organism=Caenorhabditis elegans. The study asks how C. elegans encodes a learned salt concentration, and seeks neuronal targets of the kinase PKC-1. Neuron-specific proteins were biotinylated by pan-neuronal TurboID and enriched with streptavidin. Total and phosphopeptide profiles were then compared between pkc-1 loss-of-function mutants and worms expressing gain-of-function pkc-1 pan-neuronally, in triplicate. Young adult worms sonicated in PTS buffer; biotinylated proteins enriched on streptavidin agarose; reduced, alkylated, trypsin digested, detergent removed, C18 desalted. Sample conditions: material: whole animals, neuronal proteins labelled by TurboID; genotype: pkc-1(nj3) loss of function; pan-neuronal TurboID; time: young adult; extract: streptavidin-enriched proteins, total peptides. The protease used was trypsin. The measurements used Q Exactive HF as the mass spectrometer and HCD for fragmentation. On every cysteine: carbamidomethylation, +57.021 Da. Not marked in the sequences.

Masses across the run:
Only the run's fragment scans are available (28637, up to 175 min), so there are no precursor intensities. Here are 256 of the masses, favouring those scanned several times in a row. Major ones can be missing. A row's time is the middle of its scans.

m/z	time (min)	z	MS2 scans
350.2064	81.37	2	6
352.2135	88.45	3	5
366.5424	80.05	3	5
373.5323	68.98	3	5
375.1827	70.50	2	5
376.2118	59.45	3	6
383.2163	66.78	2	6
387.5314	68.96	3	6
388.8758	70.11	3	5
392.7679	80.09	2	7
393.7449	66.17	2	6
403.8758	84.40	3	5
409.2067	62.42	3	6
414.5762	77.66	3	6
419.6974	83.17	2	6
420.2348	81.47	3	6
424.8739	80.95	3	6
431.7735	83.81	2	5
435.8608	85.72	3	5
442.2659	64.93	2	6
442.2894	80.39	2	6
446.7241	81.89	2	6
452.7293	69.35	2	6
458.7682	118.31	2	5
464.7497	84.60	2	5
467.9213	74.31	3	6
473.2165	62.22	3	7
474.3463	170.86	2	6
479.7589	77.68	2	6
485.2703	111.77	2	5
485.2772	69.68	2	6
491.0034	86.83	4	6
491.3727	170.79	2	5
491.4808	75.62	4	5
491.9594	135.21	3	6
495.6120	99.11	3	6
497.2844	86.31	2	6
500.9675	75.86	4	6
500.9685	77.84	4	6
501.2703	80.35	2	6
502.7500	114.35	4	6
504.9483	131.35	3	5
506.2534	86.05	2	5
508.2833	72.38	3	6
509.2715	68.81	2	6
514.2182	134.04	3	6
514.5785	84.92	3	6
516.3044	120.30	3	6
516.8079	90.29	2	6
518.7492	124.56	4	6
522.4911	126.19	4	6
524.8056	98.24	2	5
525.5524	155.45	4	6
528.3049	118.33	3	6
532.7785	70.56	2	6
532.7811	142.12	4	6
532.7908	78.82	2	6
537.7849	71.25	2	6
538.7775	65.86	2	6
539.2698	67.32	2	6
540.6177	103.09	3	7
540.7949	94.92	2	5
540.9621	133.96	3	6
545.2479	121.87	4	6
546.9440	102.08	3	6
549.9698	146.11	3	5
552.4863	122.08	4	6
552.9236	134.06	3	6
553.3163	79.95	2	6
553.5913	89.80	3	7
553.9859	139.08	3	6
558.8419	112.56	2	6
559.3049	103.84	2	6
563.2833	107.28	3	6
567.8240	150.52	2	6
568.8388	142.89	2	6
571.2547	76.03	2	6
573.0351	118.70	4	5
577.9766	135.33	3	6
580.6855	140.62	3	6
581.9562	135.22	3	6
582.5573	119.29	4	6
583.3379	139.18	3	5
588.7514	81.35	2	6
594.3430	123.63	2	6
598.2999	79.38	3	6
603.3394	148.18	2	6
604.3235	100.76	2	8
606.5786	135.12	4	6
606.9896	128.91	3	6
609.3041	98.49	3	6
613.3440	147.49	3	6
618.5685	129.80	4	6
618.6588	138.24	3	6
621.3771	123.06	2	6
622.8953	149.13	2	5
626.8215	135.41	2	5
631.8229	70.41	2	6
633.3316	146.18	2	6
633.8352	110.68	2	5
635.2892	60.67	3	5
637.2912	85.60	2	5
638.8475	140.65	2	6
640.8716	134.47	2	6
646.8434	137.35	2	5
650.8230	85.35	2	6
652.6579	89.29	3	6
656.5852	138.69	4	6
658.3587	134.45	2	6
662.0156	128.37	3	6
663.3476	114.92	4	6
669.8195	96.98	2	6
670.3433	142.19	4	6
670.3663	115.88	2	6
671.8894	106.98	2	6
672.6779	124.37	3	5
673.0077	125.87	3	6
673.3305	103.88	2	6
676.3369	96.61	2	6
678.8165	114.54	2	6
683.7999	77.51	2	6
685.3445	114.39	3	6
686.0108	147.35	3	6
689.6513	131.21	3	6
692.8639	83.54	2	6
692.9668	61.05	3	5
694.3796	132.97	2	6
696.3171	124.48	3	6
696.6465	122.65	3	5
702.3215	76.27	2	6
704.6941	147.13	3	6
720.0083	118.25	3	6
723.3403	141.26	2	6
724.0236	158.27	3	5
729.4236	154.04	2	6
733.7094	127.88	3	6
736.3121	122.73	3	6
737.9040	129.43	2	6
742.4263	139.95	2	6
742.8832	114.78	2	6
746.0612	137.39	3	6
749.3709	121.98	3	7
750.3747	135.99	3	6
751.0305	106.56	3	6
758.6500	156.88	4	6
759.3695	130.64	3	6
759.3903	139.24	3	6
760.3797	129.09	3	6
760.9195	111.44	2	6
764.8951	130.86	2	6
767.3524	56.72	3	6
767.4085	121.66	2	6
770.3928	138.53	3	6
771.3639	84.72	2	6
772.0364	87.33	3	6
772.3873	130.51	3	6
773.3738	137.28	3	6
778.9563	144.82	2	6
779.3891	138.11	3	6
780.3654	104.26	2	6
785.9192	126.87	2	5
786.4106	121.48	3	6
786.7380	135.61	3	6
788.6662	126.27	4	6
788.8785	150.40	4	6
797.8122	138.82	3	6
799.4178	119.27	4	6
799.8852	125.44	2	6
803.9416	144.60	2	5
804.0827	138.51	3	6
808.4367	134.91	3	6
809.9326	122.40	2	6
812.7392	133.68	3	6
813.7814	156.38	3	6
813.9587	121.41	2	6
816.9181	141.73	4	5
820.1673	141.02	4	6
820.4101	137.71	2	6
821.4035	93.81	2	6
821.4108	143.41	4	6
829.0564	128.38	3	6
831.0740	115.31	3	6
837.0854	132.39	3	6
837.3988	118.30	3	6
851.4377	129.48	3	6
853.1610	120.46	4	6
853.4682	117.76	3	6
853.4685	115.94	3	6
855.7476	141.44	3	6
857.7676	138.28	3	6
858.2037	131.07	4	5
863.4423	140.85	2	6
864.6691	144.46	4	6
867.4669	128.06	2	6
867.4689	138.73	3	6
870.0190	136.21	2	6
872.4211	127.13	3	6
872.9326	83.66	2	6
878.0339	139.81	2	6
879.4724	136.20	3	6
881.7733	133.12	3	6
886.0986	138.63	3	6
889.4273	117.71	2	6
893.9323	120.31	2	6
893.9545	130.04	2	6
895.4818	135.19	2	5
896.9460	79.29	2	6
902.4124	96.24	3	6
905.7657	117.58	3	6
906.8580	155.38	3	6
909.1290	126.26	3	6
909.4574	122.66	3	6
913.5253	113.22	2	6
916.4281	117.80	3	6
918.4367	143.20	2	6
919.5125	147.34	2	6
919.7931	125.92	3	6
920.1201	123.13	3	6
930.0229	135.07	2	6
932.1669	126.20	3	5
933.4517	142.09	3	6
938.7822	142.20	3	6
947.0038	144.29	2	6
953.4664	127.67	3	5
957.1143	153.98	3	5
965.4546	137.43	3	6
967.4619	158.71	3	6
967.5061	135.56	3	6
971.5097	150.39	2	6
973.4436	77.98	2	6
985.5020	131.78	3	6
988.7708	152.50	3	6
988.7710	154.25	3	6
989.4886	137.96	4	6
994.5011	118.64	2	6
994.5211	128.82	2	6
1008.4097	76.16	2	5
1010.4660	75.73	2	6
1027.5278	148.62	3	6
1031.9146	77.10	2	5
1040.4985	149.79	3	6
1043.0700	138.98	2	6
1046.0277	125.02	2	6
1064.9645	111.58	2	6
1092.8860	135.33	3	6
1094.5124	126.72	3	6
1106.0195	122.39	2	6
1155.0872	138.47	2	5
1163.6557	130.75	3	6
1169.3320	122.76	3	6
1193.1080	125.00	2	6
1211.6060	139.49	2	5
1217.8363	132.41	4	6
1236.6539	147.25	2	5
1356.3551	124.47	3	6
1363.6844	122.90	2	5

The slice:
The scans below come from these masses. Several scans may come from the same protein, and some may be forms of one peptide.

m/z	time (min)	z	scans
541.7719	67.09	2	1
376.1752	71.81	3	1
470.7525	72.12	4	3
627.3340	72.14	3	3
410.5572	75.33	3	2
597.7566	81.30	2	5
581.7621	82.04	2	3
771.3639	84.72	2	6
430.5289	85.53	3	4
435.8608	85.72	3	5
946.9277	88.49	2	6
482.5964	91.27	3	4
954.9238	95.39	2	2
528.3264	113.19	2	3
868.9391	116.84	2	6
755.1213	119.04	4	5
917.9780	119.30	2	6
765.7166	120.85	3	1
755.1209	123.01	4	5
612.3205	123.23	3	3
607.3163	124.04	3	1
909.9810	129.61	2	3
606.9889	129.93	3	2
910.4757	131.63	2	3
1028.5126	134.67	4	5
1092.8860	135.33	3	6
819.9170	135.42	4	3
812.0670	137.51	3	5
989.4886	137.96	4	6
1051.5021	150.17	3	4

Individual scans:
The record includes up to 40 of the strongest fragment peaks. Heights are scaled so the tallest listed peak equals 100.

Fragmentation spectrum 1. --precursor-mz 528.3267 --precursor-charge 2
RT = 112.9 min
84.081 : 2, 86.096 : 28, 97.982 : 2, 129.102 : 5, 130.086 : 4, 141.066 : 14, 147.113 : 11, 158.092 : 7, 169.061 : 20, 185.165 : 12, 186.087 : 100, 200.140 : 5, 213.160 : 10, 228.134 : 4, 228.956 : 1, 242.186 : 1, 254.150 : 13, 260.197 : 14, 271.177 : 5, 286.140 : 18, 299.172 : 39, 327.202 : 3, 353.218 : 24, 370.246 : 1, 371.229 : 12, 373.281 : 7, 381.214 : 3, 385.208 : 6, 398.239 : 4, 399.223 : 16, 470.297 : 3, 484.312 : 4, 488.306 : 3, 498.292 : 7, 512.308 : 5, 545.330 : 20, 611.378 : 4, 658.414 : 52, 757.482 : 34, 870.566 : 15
Likeliest peptide: ANLVLGDIIK
Confidence: confident, 99%
Close rivals: none found
Source protein: Pyruvate carboxylase 1 (pyc-1, O17732)
Fragment assignments:
imm K-NH3: 84.081
imm L/I: 86.096
y1-H2O: 129.102
y1-NH3: 130.086
y1: 147.113
a2: 158.092
b2-NH3: 169.061
int(LV-CO): 185.165
b2: 186.087
int(NL-CO): 200.140
int(LV): 213.160
int(NL): 228.134
y2-H2O: 242.186
y2: 260.197
a3: 271.177
int(LGD): 286.140
b3: 299.172
int(NLV): 327.202
a4: 370.246
y3: 373.281
b4-NH3: 381.214
int(VLGD): 385.208
b4: 398.239
int(LGDI): 399.223
y4-H2O: 470.297
y4: 488.306
y5: 545.330
y6: 658.414
y7: 757.482
y8: 870.566

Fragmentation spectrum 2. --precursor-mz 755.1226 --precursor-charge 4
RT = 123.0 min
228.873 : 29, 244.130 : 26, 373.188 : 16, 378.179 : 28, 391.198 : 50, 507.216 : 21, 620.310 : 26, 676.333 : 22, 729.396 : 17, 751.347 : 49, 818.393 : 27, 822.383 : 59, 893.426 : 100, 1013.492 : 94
Likeliest peptide: DKFPDIPIHVHTHDTSGAGVAAMLECAK
Confidence: probable, 90%
Close rivals: none found
Source protein: Pyruvate carboxylase 1 (pyc-1, O17732)
Fragment assignments:
b2: 244.130
b3-H2O: 373.188
y3: 378.179
b3: 391.198
y4: 507.216
y5: 620.310
y6: 751.347
b14-NH3++: 818.393
y7: 822.383
y8: 893.426
b19++: 1013.492

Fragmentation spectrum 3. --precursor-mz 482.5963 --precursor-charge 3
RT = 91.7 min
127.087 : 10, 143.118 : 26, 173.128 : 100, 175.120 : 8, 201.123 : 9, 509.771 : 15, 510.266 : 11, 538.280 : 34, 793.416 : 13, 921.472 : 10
Likeliest peptide: SLGLGPQFDEVKR
Confidence: confident, 99%
Close rivals: none found
Source protein: Pyruvate carboxylase 1 (pyc-1, O17732)
Fragment assignments:
a2: 173.128
y1: 175.120
b2: 201.123
y8++: 509.771
y9++: 538.280
y6: 793.416
y7: 921.472

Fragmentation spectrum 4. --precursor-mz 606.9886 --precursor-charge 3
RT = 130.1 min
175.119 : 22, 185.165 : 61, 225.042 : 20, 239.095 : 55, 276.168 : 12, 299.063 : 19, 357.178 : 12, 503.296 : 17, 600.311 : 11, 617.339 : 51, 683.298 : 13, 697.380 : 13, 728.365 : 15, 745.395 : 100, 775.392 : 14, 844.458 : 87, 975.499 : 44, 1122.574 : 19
Likeliest peptide: IVGDLAQFMVQNNLTR
Confidence: confident, 99%
Close rivals: none found
Source protein: Pyruvate carboxylase 1 (pyc-1, O17732)
Fragment assignments:
y1: 175.119
a2: 185.165
y2: 276.168
int(GDLA): 357.178
y4: 503.296
y5-NH3: 600.311
y5: 617.339
y6-NH3: 728.365
y6: 745.395
y13++: 775.392
b8: 844.458
b9: 975.499
y9: 1122.574

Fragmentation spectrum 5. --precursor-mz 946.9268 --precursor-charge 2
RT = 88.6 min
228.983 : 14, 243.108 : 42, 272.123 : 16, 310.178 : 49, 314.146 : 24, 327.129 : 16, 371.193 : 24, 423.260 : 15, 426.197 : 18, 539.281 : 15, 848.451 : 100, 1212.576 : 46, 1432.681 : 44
Likeliest peptide: GANAM[+15.9949]GYSNYPDNVIYK
Confidence: probable, 90%
Close rivals: none found
Source protein: Pyruvate carboxylase 1 (pyc-1, O17732)
Fragment assignments:
b3: 243.108
y2: 310.178
b4: 314.146
int(PDN): 327.129
y3: 423.260
int(PDNV): 426.197
int(PDNVI): 539.281
y7: 848.451
y10: 1212.576
y12: 1432.681

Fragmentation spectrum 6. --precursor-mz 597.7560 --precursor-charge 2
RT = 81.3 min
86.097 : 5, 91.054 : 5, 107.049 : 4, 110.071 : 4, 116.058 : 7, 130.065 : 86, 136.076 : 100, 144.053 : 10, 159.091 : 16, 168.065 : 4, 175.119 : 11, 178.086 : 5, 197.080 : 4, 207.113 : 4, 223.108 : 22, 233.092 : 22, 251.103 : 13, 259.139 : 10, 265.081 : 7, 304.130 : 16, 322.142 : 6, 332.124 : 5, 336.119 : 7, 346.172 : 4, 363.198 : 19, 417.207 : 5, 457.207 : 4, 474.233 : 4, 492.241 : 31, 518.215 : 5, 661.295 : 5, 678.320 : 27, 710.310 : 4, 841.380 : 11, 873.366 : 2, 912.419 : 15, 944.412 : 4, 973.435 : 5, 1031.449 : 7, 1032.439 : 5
Likeliest peptide: YSAYW[+31.9898]ESTR
Confidence: unlikely, 30%
Close rivals: none found
Source protein: Pyruvate carboxylase 1 (pyc-1, O17732), if the peptide is right
Fragment assignments:
imm Y: 136.076
imm W: 159.091
y1: 175.119
a2: 223.108
b2-H2O: 233.092
b2: 251.103
y2-NH3: 259.139
b3-H2O: 304.130
b3: 322.142
y3-NH3: 346.172
y3: 363.198
y4-H2O: 474.233
y4: 492.241
y5: 710.310
y6: 873.366
y7: 944.412
y8: 1031.449

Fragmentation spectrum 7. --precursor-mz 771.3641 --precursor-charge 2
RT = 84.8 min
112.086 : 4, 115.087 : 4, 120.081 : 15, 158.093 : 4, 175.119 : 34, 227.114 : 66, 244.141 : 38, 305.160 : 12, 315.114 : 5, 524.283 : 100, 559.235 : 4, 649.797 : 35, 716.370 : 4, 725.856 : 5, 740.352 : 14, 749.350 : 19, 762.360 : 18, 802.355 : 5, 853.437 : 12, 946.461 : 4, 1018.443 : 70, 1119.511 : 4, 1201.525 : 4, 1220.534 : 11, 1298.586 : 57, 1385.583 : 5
Likeliest peptide: SRPGCMITDTTFR
Confidence: confident, 99%
Close rivals: none found
Source protein: Pyruvate carboxylase 1 (pyc-1, O17732)
Fragment assignments:
imm R-NH3: 112.086
imm F: 120.081
y1-NH3: 158.093
y1: 175.119
b2-NH3: 227.114
b2: 244.141
y2-NH3: 305.160
int(PGC): 315.114
y4: 524.283
int(PGCMI): 559.235
y11++: 649.797
y6: 740.352
parent-H2O++: 762.360
b7: 802.355
y7: 853.437
b9: 1018.443
b10: 1119.511
y10: 1201.525
b11: 1220.534
y11: 1298.586

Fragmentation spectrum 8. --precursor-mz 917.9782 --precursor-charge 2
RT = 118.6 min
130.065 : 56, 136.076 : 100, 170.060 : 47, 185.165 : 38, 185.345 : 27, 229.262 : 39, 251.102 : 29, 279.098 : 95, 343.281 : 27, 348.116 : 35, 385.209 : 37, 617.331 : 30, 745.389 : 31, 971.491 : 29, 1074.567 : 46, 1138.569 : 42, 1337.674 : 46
Compared with scan 4, this peptide measures about 16.00 Da heavier. Recurring here: scan 4's y5 and y6. Moved by the same mass: scan 4's y9 to 1138.569.
Likeliest peptide: IVGDLAQFM[+15.9949]VQNNLTR
Confidence: probable, 90%
Close rivals: none found
Source protein: Pyruvate carboxylase 1 (pyc-1, O17732)
Fragment assignments:
a2: 185.165
b4: 385.209
y5: 617.331
y6: 745.389
y9-CH4SO: 1074.567
y9: 1138.569
y11: 1337.674

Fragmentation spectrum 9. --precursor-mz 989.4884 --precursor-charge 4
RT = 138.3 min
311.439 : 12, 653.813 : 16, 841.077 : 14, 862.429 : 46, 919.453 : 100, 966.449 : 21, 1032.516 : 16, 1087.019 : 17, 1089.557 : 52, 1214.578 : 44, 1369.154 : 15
Likeliest peptide: SGNADVYKHEIPGGQYTNLQFQAFSLGLGPQFDEVK
Confidence: possible, 60%
Close rivals: none found
Source protein: Pyruvate carboxylase 1 (pyc-1, O17732), if the peptide is right
Fragment assignments:
y7: 862.429
y8: 919.453
b18++: 966.449
b20++: 1087.019
y10: 1089.557
b11: 1214.578

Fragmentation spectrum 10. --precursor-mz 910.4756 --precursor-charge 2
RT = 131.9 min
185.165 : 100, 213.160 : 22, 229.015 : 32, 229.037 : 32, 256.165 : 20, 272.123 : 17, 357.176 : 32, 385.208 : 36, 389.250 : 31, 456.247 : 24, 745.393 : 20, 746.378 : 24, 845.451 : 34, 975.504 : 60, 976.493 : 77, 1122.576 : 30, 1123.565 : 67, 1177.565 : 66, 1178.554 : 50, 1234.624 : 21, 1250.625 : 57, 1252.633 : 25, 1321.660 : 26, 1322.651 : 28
Against scan 4, the neutral mass is about 0.99 Da heavier. Shared peaks include that scan's b9. Moved by the same mass: that scan's y6 to 746.378, y9 to 1123.565.
Likeliest peptide: IVGDLAQFMVQNN[+0.9840]LTR
Confidence: likely, 75%
Close rivals: IVGDLAQFMVQN[+0.9840]NLTR [unlikely, 15%]
Source protein: Pyruvate carboxylase 1 (pyc-1, O17732)
Fragment assignments (top candidate):
a2: 185.165
b2: 213.160
int(VGD): 272.123
int(GDLA): 357.176
b4: 385.208
y3: 389.250
y6: 746.378
y7: 845.451
b9: 975.504
y8: 976.493
y9: 1123.565
y11: 1322.651

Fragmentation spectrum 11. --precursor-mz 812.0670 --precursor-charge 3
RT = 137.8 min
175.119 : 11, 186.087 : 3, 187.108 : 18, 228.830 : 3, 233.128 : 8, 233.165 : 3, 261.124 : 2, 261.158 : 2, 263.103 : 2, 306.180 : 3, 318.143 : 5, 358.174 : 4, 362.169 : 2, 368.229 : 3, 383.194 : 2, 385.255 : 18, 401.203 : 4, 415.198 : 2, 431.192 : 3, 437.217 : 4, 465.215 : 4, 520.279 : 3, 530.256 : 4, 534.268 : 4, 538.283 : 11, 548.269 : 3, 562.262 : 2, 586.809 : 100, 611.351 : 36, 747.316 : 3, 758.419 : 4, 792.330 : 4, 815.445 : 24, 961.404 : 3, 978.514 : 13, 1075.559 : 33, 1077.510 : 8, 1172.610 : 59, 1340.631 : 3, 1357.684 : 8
Likeliest peptide: SVVDFMQGNVGQPPYGFPEPLR
Confidence: confident, 99%
Close rivals: none found
Source protein: Pyruvate carboxylase 1 (pyc-1, O17732)
Fragment assignments:
y1: 175.119
int(QG): 186.087
b2: 187.108
int(PY-CO): 233.128
int(PY): 261.124
int(DF): 263.103
y5++: 306.180
int(PYG): 318.143
int(PPY): 358.174
int(VDF): 362.169
y3-NH3: 368.229
b4-H2O: 383.194
y3: 385.255
b4: 401.203
int(PPYG): 415.198
int(GFPE): 431.192
int(PYGF): 465.215
a5: 520.279
b5-H2O: 530.256
y9++: 538.283
b5: 548.269
y10++: 586.809
y5: 611.351
y6: 758.419
y7: 815.445
b9-NH3: 961.404
y8: 978.514
y9: 1075.559
b10: 1077.510
y10: 1172.610
y12: 1357.684

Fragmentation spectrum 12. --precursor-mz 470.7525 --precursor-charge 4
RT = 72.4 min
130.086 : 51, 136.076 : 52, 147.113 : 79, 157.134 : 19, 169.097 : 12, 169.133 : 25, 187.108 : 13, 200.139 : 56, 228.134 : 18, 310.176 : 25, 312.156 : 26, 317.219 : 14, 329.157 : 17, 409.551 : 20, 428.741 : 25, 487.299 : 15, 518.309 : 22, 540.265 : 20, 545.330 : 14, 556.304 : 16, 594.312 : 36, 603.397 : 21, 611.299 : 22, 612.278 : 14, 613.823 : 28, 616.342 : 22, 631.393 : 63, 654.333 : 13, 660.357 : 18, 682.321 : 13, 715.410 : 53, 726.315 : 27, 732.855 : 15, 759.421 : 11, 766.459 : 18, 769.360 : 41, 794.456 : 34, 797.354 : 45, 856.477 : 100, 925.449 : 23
Likeliest peptide: VDGRPGENAKPVDLDAVK
Confidence: probable, 90%
Close rivals: none found
Source protein: Pyruvate carboxylase 1 (pyc-1, O17732)
Fragment assignments:
y1-NH3: 130.086
y1: 147.113
a2: 187.108
int(PVD): 312.156
y3: 317.219
int(DGR): 329.157
y8++: 428.741
int(PVDLD): 540.265
y5: 545.330
y17+++: 594.312
y6: 660.357
y7: 759.421
y8: 856.477

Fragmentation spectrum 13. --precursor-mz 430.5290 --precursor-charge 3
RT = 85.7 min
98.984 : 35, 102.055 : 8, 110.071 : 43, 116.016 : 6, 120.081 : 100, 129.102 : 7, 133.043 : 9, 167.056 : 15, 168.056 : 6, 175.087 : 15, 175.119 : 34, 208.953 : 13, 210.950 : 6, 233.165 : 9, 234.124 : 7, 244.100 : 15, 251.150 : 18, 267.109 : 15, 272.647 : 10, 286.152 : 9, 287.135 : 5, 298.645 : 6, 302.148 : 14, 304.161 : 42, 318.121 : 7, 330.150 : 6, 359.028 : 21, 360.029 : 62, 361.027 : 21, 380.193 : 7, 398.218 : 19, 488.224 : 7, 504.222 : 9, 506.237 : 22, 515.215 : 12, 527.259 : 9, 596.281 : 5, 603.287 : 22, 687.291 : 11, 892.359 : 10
Likeliest peptide: FLHECPW[+15.9949]ER
Confidence: probable, 90%
Close rivals: none found
Source protein: Pyruvate carboxylase 1 (pyc-1, O17732)
Fragment assignments:
imm E: 102.055
imm H: 110.071
imm F: 120.081
imm C(cam): 133.043
y1: 175.119
a2: 233.165
int(LH): 251.150
int(HE): 267.109
y2-H2O: 286.152
y2-NH3: 287.135
y4++: 302.148
y2: 304.161
int(LHE): 380.193
b3: 398.218
y3-H2O: 488.224
y3: 506.237
y7++: 515.215
b4: 527.259
y4: 603.287
b5: 687.291
y6: 892.359

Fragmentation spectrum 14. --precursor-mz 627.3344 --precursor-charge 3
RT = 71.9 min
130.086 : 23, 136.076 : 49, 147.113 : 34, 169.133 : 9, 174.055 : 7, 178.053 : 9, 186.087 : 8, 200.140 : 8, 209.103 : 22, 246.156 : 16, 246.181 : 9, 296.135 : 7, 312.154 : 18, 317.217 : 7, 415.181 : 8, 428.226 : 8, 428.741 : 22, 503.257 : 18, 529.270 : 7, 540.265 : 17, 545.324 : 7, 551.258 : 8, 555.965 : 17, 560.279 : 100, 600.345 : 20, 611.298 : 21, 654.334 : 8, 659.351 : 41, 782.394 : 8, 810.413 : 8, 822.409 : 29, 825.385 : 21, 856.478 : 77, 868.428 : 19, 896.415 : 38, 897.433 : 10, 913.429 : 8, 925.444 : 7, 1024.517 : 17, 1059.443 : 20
The same neutral mass as scan 12, in a different charge state and at about the same time. Shared peaks include that scan's y1, y3, y5, y8 and y8++.
Likeliest peptide: VDGRPGENAKPVDLDAVK
Confidence: probable, 90%
Close rivals: none found
Source protein: Pyruvate carboxylase 1 (pyc-1, O17732)
Fragment assignments:
y1-NH3: 130.086
y1: 147.113
y2: 246.181
int(PVD): 312.154
y3: 317.217
int(DLDA): 415.181
b4: 428.226
y8++: 428.741
int(PVDLD): 540.265
y5: 545.324
y16+++: 555.965
b15++: 782.394
b8: 825.385
y8: 856.478
a9: 868.428
b9: 896.415
b10: 1024.517

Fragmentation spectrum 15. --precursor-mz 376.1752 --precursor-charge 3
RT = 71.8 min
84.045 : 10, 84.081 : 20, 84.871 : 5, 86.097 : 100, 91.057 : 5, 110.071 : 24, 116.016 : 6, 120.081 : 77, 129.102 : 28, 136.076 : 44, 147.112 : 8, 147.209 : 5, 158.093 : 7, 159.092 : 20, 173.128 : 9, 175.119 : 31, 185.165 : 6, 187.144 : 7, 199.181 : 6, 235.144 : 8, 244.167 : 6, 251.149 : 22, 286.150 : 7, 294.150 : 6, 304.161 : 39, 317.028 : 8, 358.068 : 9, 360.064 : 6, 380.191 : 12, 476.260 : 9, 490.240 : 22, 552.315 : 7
Likeliest peptide: LHECPWER
Confidence: confident, 99%
Close rivals: none found
Source protein: Pyruvate carboxylase 1 (pyc-1, O17732)
Fragment assignments:
imm E-H2O: 84.045
imm L/I: 86.097
imm H: 110.071
y1-NH3: 158.093
imm W: 159.092
y1: 175.119
b2: 251.149
y2-H2O: 286.150
y4++: 294.150
y2: 304.161
b3: 380.191
y3: 490.240

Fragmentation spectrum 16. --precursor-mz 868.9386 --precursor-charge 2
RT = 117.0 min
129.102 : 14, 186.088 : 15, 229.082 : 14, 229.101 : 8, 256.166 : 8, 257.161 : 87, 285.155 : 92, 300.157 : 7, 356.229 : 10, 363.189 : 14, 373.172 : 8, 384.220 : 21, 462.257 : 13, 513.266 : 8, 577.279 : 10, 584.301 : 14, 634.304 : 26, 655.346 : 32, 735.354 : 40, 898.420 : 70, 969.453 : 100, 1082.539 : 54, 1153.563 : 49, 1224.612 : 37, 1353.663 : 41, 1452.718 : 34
Likeliest peptide: AGGVVEAAIAYTGDVTDK
Confidence: confident, 99%
Close rivals: none found
Source protein: Pyruvate carboxylase 1 (pyc-1, O17732)
Fragment assignments:
y1-H2O: 129.102
b3: 186.088
int(GVV): 256.166
a4: 257.161
b4: 285.155
int(VEA): 300.157
a5: 356.229
y3: 363.189
int(TGDV): 373.172
b5: 384.220
y4: 462.257
b6: 513.266
y5: 577.279
b7: 584.301
y6: 634.304
b8: 655.346
y7: 735.354
y8: 898.420
y9: 969.453
y10: 1082.539
y11: 1153.563
y12: 1224.612
y13: 1353.663
y14: 1452.718

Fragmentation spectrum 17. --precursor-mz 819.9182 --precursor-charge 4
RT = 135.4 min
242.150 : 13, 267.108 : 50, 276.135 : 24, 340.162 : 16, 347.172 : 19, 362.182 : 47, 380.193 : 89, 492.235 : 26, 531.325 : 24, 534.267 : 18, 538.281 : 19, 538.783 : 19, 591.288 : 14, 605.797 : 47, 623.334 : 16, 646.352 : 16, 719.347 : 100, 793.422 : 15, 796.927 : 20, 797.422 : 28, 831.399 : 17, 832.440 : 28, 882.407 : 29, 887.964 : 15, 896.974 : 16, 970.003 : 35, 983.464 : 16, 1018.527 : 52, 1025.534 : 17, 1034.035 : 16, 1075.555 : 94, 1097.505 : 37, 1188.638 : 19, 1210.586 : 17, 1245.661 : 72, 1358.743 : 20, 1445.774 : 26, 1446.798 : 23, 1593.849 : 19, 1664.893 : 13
Likeliest peptide: HEIPGGQYTNLQFQAFSLGLGPQFDEVKR
Confidence: confident, 99%
Close rivals: none found
Source protein: Pyruvate carboxylase 1 (pyc-1, O17732)
Fragment assignments:
int(LQ): 242.150
b2: 267.108
int(QF): 276.135
int(PGGQ): 340.162
int(FQA): 347.172
b3-H2O: 362.182
b3: 380.193
b9++: 492.235
y4: 531.325
b5: 534.267
y9++: 538.281
y9++ 13C: 538.783
b6: 591.288
b11++: 605.797
y11++: 623.334
y5: 646.352
b7: 719.347
y6: 793.422
y14++: 796.927
y14++ 13C: 797.422
y15++: 832.440
b8: 882.407
y16-NH3++: 887.964
y17++: 970.003
b9: 983.464
y8: 1018.527
y18++: 1034.035
y9: 1075.555
b10: 1097.505
y10: 1188.638
b11: 1210.586
y11: 1245.661
y12: 1358.743
y13: 1445.774

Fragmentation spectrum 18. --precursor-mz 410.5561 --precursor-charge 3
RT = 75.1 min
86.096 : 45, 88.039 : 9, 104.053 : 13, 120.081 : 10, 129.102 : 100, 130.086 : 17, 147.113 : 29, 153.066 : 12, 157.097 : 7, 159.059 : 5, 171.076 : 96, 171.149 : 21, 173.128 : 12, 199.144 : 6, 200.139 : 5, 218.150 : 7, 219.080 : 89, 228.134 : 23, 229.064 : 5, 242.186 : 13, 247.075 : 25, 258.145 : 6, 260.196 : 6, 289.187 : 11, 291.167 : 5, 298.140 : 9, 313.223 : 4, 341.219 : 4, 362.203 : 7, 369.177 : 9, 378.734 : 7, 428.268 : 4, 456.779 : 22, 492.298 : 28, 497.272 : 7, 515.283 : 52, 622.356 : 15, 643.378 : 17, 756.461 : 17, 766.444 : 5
Likeliest peptide: DMAGVLKPEAAK
Confidence: confident, 99%
Close rivals: none found
Source protein: Pyruvate carboxylase 1 (pyc-1, O17732)
Fragment assignments:
imm L/I: 86.096
a1: 88.039
imm M: 104.053
y1-H2O: 129.102
y1-NH3: 130.086
y1: 147.113
int(GV): 157.097
y2-H2O: 200.139
y2: 218.150
a2: 219.080
int(AGV): 228.134
b2-H2O: 229.064
int(LK): 242.186
b2: 247.075
y5++: 258.145
y3: 289.187
int(PEA): 298.140
int(AGVL): 341.219
int(PEAA): 369.177
y7++: 378.734
y8++: 428.268
y9++: 456.779
y10++: 492.298
y5-H2O: 497.272
y5: 515.283
y6: 643.378
y7: 756.461

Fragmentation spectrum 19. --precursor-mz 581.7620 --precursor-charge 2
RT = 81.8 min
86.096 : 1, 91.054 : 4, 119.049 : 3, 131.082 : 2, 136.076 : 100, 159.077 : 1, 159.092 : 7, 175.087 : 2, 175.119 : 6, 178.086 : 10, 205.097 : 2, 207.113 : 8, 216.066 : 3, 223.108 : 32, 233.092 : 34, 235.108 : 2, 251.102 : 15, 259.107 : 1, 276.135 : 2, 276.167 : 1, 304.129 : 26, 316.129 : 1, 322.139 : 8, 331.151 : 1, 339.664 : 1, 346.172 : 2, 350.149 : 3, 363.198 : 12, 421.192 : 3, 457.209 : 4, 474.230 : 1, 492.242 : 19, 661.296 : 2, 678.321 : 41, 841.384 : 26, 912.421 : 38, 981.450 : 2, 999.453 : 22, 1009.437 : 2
Likeliest peptide: YSAYWESTR
Confidence: confident, 99%
Close rivals: none found
Source protein: Pyruvate carboxylase 1 (pyc-1, O17732)
Fragment assignments:
int(SA-CO): 131.082
imm Y: 136.076
int(SA): 159.077
imm W: 159.092
y1: 175.119
int(AY-CO): 207.113
a2: 223.108
b2-H2O: 233.092
int(AY): 235.108
b2: 251.102
y2: 276.167
b3-H2O: 304.129
int(WE): 316.129
b3: 322.139
y5-NH3++: 331.151
y5++: 339.664
y3-NH3: 346.172
int(YW): 350.149
y3: 363.198
y6++: 421.192
y4-H2O: 474.230
y4: 492.242
y5-NH3: 661.296
y5: 678.321
y6: 841.384
y7: 912.421
y8-H2O: 981.450
y8: 999.453

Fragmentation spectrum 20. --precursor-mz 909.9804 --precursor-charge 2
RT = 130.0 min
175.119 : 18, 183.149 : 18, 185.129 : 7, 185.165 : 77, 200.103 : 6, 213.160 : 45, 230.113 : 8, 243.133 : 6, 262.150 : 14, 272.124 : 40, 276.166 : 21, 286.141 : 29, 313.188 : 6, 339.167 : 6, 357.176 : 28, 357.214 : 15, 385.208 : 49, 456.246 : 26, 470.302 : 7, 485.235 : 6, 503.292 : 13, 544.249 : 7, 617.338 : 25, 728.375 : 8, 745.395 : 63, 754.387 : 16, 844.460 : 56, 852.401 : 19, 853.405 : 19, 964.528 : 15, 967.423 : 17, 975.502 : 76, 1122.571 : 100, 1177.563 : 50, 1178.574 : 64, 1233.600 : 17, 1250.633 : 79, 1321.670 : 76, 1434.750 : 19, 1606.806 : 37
Same neutral mass as scan 4, in a different charge state and at about the same time. Shared peaks include scan 4's b8, b9, y1, y2, y4, y5, y6 and y9.
Likeliest peptide: IVGDLAQFMVQNNLTR
Confidence: confident, 99%
Close rivals: none found
Source protein: Pyruvate carboxylase 1 (pyc-1, O17732)
Fragment assignments:
y1: 175.119
int(LA): 185.129
a2: 185.165
int(AQ): 200.103
b2: 213.160
int(VGD): 272.124
y2: 276.166
int(GDL): 286.141
int(LAQ): 313.188
int(GDLA): 357.176
a4: 357.214
b4: 385.208
y4: 503.292
y5: 617.338
y6-NH3: 728.375
y6: 745.395
b8: 844.460
b9: 975.502
y9: 1122.571
y10-NH3: 1233.600
y10: 1250.633
y11: 1321.670
y12: 1434.750
y14: 1606.806

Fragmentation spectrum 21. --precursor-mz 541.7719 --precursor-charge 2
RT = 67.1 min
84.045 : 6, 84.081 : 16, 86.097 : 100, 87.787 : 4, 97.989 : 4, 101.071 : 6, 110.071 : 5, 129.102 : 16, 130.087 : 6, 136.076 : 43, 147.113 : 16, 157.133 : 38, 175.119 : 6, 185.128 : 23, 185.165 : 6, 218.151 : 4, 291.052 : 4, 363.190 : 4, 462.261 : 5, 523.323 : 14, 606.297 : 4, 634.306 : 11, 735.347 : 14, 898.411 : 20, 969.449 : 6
Against scan 16, this peptide measures about 654.33 Da lighter. The peaks in common include scan 16's y3, y4, y6, y7, y8 and y9.
Likeliest peptide: IAYTGDVTDK
Confidence: confident, 99%
Close rivals: none found
Source protein: Pyruvate carboxylase 1 (pyc-1, O17732)
Fragment assignments:
imm K-NH3: 84.081
imm L/I: 86.097
y1-H2O: 129.102
y1-NH3: 130.087
imm Y: 136.076
y1: 147.113
a2: 157.133
b2: 185.128
y3: 363.190
y4: 462.261
y6: 634.306
y7: 735.347
y8: 898.411
y9: 969.449

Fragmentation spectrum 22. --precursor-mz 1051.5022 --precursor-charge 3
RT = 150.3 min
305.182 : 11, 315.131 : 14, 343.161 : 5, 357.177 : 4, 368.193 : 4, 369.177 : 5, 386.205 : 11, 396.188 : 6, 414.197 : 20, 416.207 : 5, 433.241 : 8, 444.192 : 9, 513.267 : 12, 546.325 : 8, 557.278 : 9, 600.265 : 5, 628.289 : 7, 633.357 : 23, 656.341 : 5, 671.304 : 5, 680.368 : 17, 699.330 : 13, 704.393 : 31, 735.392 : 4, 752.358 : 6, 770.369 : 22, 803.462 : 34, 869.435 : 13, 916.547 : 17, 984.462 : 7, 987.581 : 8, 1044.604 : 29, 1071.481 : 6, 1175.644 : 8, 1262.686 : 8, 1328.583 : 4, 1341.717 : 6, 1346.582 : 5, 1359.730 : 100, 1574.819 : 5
Likeliest peptide: AGADVVDAAVDSMSGMTSQPSMGAIVASLQGTK
Confidence: confident, 99%
Close rivals: none found
Source protein: Pyruvate carboxylase 1 (pyc-1, O17732)
Fragment assignments:
y3: 305.182
b4: 315.131
int(GADV): 343.161
int(VDAA): 357.177
a5: 386.205
b5-H2O: 396.188
b5: 414.197
y4: 433.241
int(QPSM): 444.192
b6: 513.267
y5: 546.325
int(PSMGAI): 557.278
b7: 628.289
y6: 633.357
y14++: 680.368
b8: 699.330
y7: 704.393
y15-H2O++: 735.392
b9-H2O: 752.358
b9: 770.369
y8: 803.462
b10: 869.435
y9: 916.547
b11: 984.462
y10: 987.581
y11: 1044.604
y12: 1175.644
y13: 1262.686
b15-H2O: 1328.583
y14-H2O: 1341.717
b15: 1346.582
y14: 1359.730
y16: 1574.819

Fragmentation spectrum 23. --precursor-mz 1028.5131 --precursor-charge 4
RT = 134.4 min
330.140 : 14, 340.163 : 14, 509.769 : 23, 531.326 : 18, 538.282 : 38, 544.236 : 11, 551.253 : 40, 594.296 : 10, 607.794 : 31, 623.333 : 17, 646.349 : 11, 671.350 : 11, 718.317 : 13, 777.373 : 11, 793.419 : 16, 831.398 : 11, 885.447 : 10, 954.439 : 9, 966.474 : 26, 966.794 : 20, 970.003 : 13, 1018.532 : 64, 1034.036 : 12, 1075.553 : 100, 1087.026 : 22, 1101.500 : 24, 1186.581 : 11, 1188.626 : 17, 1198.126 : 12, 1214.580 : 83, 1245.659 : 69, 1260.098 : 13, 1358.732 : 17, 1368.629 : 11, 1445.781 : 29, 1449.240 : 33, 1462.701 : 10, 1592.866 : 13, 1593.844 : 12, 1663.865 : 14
Relative to scan 17, this peptide measures about 834.38 Da heavier. The peaks in common include that scan's y9++, y10, y11, y11++, y12, y13, y17++ and y18++. Moved by the same mass: that scan's b2 to 1101.500 (b10 here), b3 to 1214.580 (b11 here).
Likeliest peptide: SGNADVYKHEIPGGQYTNLQFQAFSLGLGPQFDEVKR
Confidence: confident, 99%
Close rivals: none found
Source protein: Pyruvate carboxylase 1 (pyc-1, O17732)
Fragment assignments:
b4: 330.140
int(PGGQ): 340.163
y8++: 509.769
y4: 531.326
y9++: 538.282
b6: 544.236
b10++: 551.253
b11++: 607.794
y11++: 623.333
y5: 646.349
b15++: 777.373
y6: 793.419
b9-H2O: 954.439
y17++: 970.003
y8: 1018.532
y18++: 1034.036
y9: 1075.553
b20++: 1087.026
b10: 1101.500
a11: 1186.581
y10: 1188.626
y21++: 1198.126
b11: 1214.580
y11: 1245.659
b23++: 1260.098
y12: 1358.732
y13: 1445.781
y26++: 1449.240
y14: 1592.866
y15: 1663.865

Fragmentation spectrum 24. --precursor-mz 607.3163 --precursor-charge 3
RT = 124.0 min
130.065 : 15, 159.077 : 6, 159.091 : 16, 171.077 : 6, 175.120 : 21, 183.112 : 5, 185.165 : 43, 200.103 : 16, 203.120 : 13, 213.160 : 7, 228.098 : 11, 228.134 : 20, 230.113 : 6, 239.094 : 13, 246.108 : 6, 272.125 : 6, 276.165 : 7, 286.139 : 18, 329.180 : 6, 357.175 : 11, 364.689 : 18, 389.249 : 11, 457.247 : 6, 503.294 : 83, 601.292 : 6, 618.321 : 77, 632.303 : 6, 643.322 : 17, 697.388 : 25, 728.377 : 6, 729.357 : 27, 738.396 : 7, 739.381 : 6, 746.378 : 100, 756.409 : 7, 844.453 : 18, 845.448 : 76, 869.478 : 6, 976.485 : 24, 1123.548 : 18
Relative to scan 20, this peptide measures about 0.98 Da heavier. The peaks in common include scan 20's b2, b8, y1, y2 and y4. Moved by the same mass: that scan's y5 to 618.321, y6 to 746.378, y9 to 1123.548.
Likeliest peptide: IVGDLAQFMVQN[+0.9840]NLTR
Confidence: probable, 95%
Close rivals: none found
Source protein: Pyruvate carboxylase 1 (pyc-1, O17732)
Fragment assignments:
y1: 175.120
a2: 185.165
int(AQ): 200.103
b2: 213.160
int(VQ): 228.134
int(VGD): 272.125
y2: 276.165
int(GDL): 286.139
int(NLT): 329.180
int(GDLA): 357.175
y6-H2O++: 364.689
y3: 389.249
y4: 503.294
y5-NH3: 601.292
y5: 618.321
b7: 697.388
y6-H2O: 728.377
y6-NH3: 729.357
y6: 746.378
b8: 844.453
y7: 845.448
y8: 976.485
y9: 1123.548

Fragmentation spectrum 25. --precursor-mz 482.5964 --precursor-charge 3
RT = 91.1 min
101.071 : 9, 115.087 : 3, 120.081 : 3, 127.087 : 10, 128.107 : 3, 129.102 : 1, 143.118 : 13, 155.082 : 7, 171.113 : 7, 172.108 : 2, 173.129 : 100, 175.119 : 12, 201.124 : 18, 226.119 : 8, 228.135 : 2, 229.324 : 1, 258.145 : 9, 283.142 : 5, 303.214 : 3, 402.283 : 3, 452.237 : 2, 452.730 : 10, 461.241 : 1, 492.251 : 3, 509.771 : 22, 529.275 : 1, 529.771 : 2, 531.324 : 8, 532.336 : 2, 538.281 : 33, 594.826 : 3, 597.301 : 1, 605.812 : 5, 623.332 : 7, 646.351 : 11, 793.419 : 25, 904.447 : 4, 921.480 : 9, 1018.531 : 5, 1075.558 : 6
The same precursor as scan 3. Shared peaks include that scan's b2, y1, y6, y7, y8++ and y9++.
Likeliest peptide: SLGLGPQFDEVKR
Confidence: confident, 99%
Close rivals: none found
Source protein: Pyruvate carboxylase 1 (pyc-1, O17732)
Fragment assignments:
imm Q: 101.071
imm F: 120.081
int(GP-CO): 127.087
int(LG-CO): 143.118
int(GP): 155.082
int(LG): 171.113
a2: 173.129
y1: 175.119
b2: 201.124
int(PQ): 226.119
int(GLG): 228.135
b3: 258.145
int(GPQ): 283.142
y2: 303.214
y3: 402.283
y7-H2O++: 452.237
y7-NH3++: 452.730
y7++: 461.241
y8++: 509.771
y9-H2O++: 529.275
y9-NH3++: 529.771
y4: 531.324
y9++: 538.281
y10++: 594.826
y11++: 623.332
y5: 646.351
y6: 793.419
y7-NH3: 904.447
y7: 921.480
y8: 1018.531
y9: 1075.558

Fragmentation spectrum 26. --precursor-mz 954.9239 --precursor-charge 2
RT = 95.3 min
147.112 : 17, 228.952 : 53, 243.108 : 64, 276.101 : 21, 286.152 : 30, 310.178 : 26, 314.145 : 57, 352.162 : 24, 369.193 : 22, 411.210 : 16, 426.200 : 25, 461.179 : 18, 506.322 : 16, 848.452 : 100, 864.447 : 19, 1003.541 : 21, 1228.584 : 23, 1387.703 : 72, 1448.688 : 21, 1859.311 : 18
Likeliest peptide: GANAM[+15.9949]GYSNYP[+15.9949]DNVIYK
Confidence: unlikely, 30%
Close rivals: none found
Source protein: Pyruvate carboxylase 1 (pyc-1, O17732), if the peptide is right
Fragment assignments:
y1: 147.112
b3: 243.108
int(AM[+15.9949]G): 276.101
a4: 286.152
y2: 310.178
b4: 314.145
b5: 461.179
y7: 864.447
y10: 1228.584

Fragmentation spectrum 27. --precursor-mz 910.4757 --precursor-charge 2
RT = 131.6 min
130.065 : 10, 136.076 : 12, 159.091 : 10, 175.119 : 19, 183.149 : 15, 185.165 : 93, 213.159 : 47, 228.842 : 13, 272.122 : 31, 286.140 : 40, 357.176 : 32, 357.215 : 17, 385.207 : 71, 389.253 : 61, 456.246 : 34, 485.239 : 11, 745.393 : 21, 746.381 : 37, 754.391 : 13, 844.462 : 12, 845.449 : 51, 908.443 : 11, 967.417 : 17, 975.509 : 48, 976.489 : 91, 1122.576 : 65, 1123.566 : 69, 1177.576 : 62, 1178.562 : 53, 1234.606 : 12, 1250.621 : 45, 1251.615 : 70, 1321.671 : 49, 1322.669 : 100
Same neutral mass as scan 24, in a different charge state, but 8 min later. A modification may sit on another residue here, which would move the fragments between the two sites. The peaks in common include that scan's b2, b8, y1, y3, y6, y7, y8 and y9.
Likeliest peptide: IVGDLAQFMVQNN[+0.9840]LTR
Confidence: probable, 90%
Close rivals: IVGDLAQFMVQN[+0.9840]NLTR [unlikely, 5%]
Source protein: Pyruvate carboxylase 1 (pyc-1, O17732)
Fragment assignments (top candidate):
y1: 175.119
a2: 185.165
b2: 213.159
int(VGD): 272.122
int(GDL): 286.140
int(GDLA): 357.176
a4: 357.215
b4: 385.207
y3: 389.253
y6: 746.381
b8: 844.462
y7: 845.449
b9: 975.509
y8: 976.489
y9: 1123.566
y10-NH3: 1234.606
y10: 1251.615
y11: 1322.669

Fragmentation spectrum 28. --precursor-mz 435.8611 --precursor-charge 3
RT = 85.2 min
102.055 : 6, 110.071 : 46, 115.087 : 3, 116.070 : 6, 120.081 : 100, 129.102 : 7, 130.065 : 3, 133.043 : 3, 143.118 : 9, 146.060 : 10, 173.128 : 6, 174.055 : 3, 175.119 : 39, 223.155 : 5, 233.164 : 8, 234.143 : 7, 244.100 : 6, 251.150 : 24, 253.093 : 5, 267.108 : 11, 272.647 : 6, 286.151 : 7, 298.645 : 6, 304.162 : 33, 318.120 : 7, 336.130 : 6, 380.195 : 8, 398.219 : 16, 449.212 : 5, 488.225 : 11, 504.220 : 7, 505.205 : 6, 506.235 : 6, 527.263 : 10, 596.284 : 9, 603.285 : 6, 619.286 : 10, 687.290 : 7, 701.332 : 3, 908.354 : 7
Compared with scan 13, the neutral mass is about 16.00 Da heavier. Recurring here: scan 13's b3, b4, b5, y1 and y2. Moved by the same mass: scan 13's y4 to 619.286, y6 to 908.354.
Likeliest peptide: FLHECPW[+31.9898]ER
Confidence: probable, 90%
Close rivals: none found
Source protein: Pyruvate carboxylase 1 (pyc-1, O17732)
Fragment assignments:
imm E: 102.055
imm H: 110.071
imm F: 120.081
imm C(cam): 133.043
y1: 175.119
int(LH-CO): 223.155
a2: 233.164
int(LH): 251.150
int(HE): 267.108
y2-H2O: 286.151
y2: 304.162
int(LHE): 380.195
b3: 398.219
y3-H2O: 504.220
y3-NH3: 505.205
b4: 527.263
y4: 619.286
b5: 687.290
y6: 908.354

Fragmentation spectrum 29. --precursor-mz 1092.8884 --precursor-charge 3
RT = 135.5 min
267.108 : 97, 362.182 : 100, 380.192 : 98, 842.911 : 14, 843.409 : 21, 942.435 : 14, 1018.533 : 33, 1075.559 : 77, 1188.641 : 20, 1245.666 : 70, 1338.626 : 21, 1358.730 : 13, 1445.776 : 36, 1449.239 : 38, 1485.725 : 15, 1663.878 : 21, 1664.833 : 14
Same neutral mass as scan 17, at another charge and at about the same time. Shared peaks include that scan's b2, b3, y8, y9, y10, y11, y12 and y13.
Likeliest peptide: HEIPGGQYTNLQFQAFSLGLGPQFDEVKR
Confidence: probable, 90%
Close rivals: none found
Source protein: Pyruvate carboxylase 1 (pyc-1, O17732)
Fragment assignments:
b2: 267.108
b3-H2O: 362.182
b3: 380.192
b15++: 842.911
b15++ 13C: 843.409
y8: 1018.533
y9: 1075.559
y10: 1188.641
y11: 1245.666
b12: 1338.626
y12: 1358.730
y13: 1445.776
y26++: 1449.239
b13: 1485.725
y15: 1663.878

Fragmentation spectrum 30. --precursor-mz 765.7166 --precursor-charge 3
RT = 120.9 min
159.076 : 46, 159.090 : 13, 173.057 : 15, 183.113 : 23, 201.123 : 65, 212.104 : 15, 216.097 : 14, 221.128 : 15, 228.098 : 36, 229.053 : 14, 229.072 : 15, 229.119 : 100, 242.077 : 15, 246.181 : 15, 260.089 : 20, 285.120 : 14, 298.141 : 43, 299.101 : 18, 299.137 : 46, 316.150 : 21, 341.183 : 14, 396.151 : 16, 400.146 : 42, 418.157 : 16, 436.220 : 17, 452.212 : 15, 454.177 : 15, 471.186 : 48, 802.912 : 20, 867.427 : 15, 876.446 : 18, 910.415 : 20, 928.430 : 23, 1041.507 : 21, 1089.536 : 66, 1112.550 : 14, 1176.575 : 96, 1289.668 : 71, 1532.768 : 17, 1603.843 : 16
Likeliest peptide: LDSASAFAGSVISPHYDSLMVK
Confidence: probable, 90%
Close rivals: none found
Source protein: Pyruvate carboxylase 1 (pyc-1, O17732)
Fragment assignments:
int(SA): 159.076
a2: 201.123
int(AGS): 216.097
b2: 229.119
y2: 246.181
b3-H2O: 298.141
b3: 316.150
y16-NH3++: 867.427
y9: 1089.536
y10: 1176.575
y11: 1289.668
y14: 1532.768
y15: 1603.843

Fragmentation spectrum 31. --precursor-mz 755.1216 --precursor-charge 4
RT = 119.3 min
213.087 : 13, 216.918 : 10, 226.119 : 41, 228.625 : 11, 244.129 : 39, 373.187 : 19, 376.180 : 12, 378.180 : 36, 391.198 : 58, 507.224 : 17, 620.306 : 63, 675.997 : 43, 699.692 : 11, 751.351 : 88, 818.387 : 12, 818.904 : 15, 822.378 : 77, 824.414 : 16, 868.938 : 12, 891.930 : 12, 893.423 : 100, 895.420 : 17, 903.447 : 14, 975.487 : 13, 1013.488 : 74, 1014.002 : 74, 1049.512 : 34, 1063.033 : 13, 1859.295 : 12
The same precursor as scan 2, but 4 min earlier. The peaks in common include that scan's b3, b19++, y3, y4, y5, y6, y7 and y8.
Likeliest peptide: DKFPDIPIHVHTHDTSGAGVAAMLECAK
Confidence: probable, 90%
Close rivals: none found
Source protein: Pyruvate carboxylase 1 (pyc-1, O17732)
Fragment assignments:
int(PD): 213.087
b2-H2O: 226.119
b2: 244.129
b3-H2O: 373.187
y6++: 376.180
y3: 378.180
b3: 391.198
y4: 507.224
y5: 620.306
b19+++: 675.997
y6: 751.351
y7: 822.378
y8: 893.423
b19++: 1013.488
y10: 1049.512
b20++: 1063.033

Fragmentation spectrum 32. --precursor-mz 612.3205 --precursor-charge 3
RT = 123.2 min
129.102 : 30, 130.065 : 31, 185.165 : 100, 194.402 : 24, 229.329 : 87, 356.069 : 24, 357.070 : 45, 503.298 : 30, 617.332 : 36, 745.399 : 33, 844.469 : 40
Compared with scan 20, this peptide measures about 15.99 Da heavier. The peaks in common include that scan's b8, y4, y5 and y6.
Likeliest peptide: IVGDLAQFM[+15.9949]VQNNLTR
Confidence: probable, 90%
Close rivals: none found
Source protein: Pyruvate carboxylase 1 (pyc-1, O17732)
Fragment assignments:
a2: 185.165
y4: 503.298
y5: 617.332
y6: 745.399
b8: 844.469

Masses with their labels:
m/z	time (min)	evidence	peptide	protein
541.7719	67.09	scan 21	IAYTGDVTDK	pyc-1
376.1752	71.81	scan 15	LHECPWER	pyc-1
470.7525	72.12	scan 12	VDGRPGENAKPVDLDAVK	pyc-1
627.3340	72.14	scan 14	VDGRPGENAKPVDLDAVK	pyc-1
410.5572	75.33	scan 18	DMAGVLKPEAAK	pyc-1
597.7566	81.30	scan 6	YSAYW[+31.9898]ESTR (only a guess)	pyc-1, if the peptide is right
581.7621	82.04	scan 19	YSAYWESTR	pyc-1
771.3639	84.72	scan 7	SRPGCMITDTTFR	pyc-1
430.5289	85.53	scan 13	FLHECPW[+15.9949]ER	pyc-1
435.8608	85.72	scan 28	FLHECPW[+31.9898]ER	pyc-1
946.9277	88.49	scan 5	GANAM[+15.9949]GYSNYPDNVIYK	pyc-1
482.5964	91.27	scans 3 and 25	SLGLGPQFDEVKR	pyc-1
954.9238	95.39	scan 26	GANAM[+15.9949]GYSNYP[+15.9949]DNVIYK (only a guess)	pyc-1, if the peptide is right
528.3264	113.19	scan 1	ANLVLGDIIK	pyc-1
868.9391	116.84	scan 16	AGGVVEAAIAYTGDVTDK	pyc-1
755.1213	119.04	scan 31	DKFPDIPIHVHTHDTSGAGVAAMLECAK	pyc-1
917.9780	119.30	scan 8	IVGDLAQFM[+15.9949]VQNNLTR	pyc-1
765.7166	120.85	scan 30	LDSASAFAGSVISPHYDSLMVK	pyc-1
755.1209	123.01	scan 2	DKFPDIPIHVHTHDTSGAGVAAMLECAK	pyc-1
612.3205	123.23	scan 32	IVGDLAQFM[+15.9949]VQNNLTR	pyc-1
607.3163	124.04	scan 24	IVGDLAQFMVQN[+0.9840]NLTR	pyc-1
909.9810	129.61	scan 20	IVGDLAQFMVQNNLTR	pyc-1
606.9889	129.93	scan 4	IVGDLAQFMVQNNLTR	pyc-1
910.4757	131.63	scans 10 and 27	IVGDLAQFMVQNN[+0.9840]LTR (site uncertain)	pyc-1
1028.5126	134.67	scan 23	SGNADVYKHEIPGGQYTNLQFQAFSLGLGPQFDEVKR	pyc-1
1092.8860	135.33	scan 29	HEIPGGQYTNLQFQAFSLGLGPQFDEVKR	pyc-1
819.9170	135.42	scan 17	HEIPGGQYTNLQFQAFSLGLGPQFDEVKR	pyc-1
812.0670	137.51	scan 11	SVVDFMQGNVGQPPYGFPEPLR	pyc-1
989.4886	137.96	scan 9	SGNADVYKHEIPGGQYTNLQFQAFSLGLGPQFDEVK (uncertain)	pyc-1, if the peptide is right
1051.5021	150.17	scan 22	AGADVVDAAVDSMSGMTSQPSMGAIVASLQGTK	pyc-1

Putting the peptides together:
- Scans 1, 2, 3, 4, 5, 7, 8, 10, 11, 12, 13, 14, 15, 16, 17, 18, 19, 20, 21, 22, 23, 24, 25, 27, 28, 29, 30, 31 and 32: 18 peptides of Pyruvate carboxylase 1 (pyc-1, O17732). These scans cover residues 402-423, 555-567, 614-622, 641-657, 692-709, 738-749, 757-817, 830-838, 852-888, 893-902, 909-924, 939-960 and 970-987 of its 1175 residues. Scans 6, 9 and 26 may belong here too.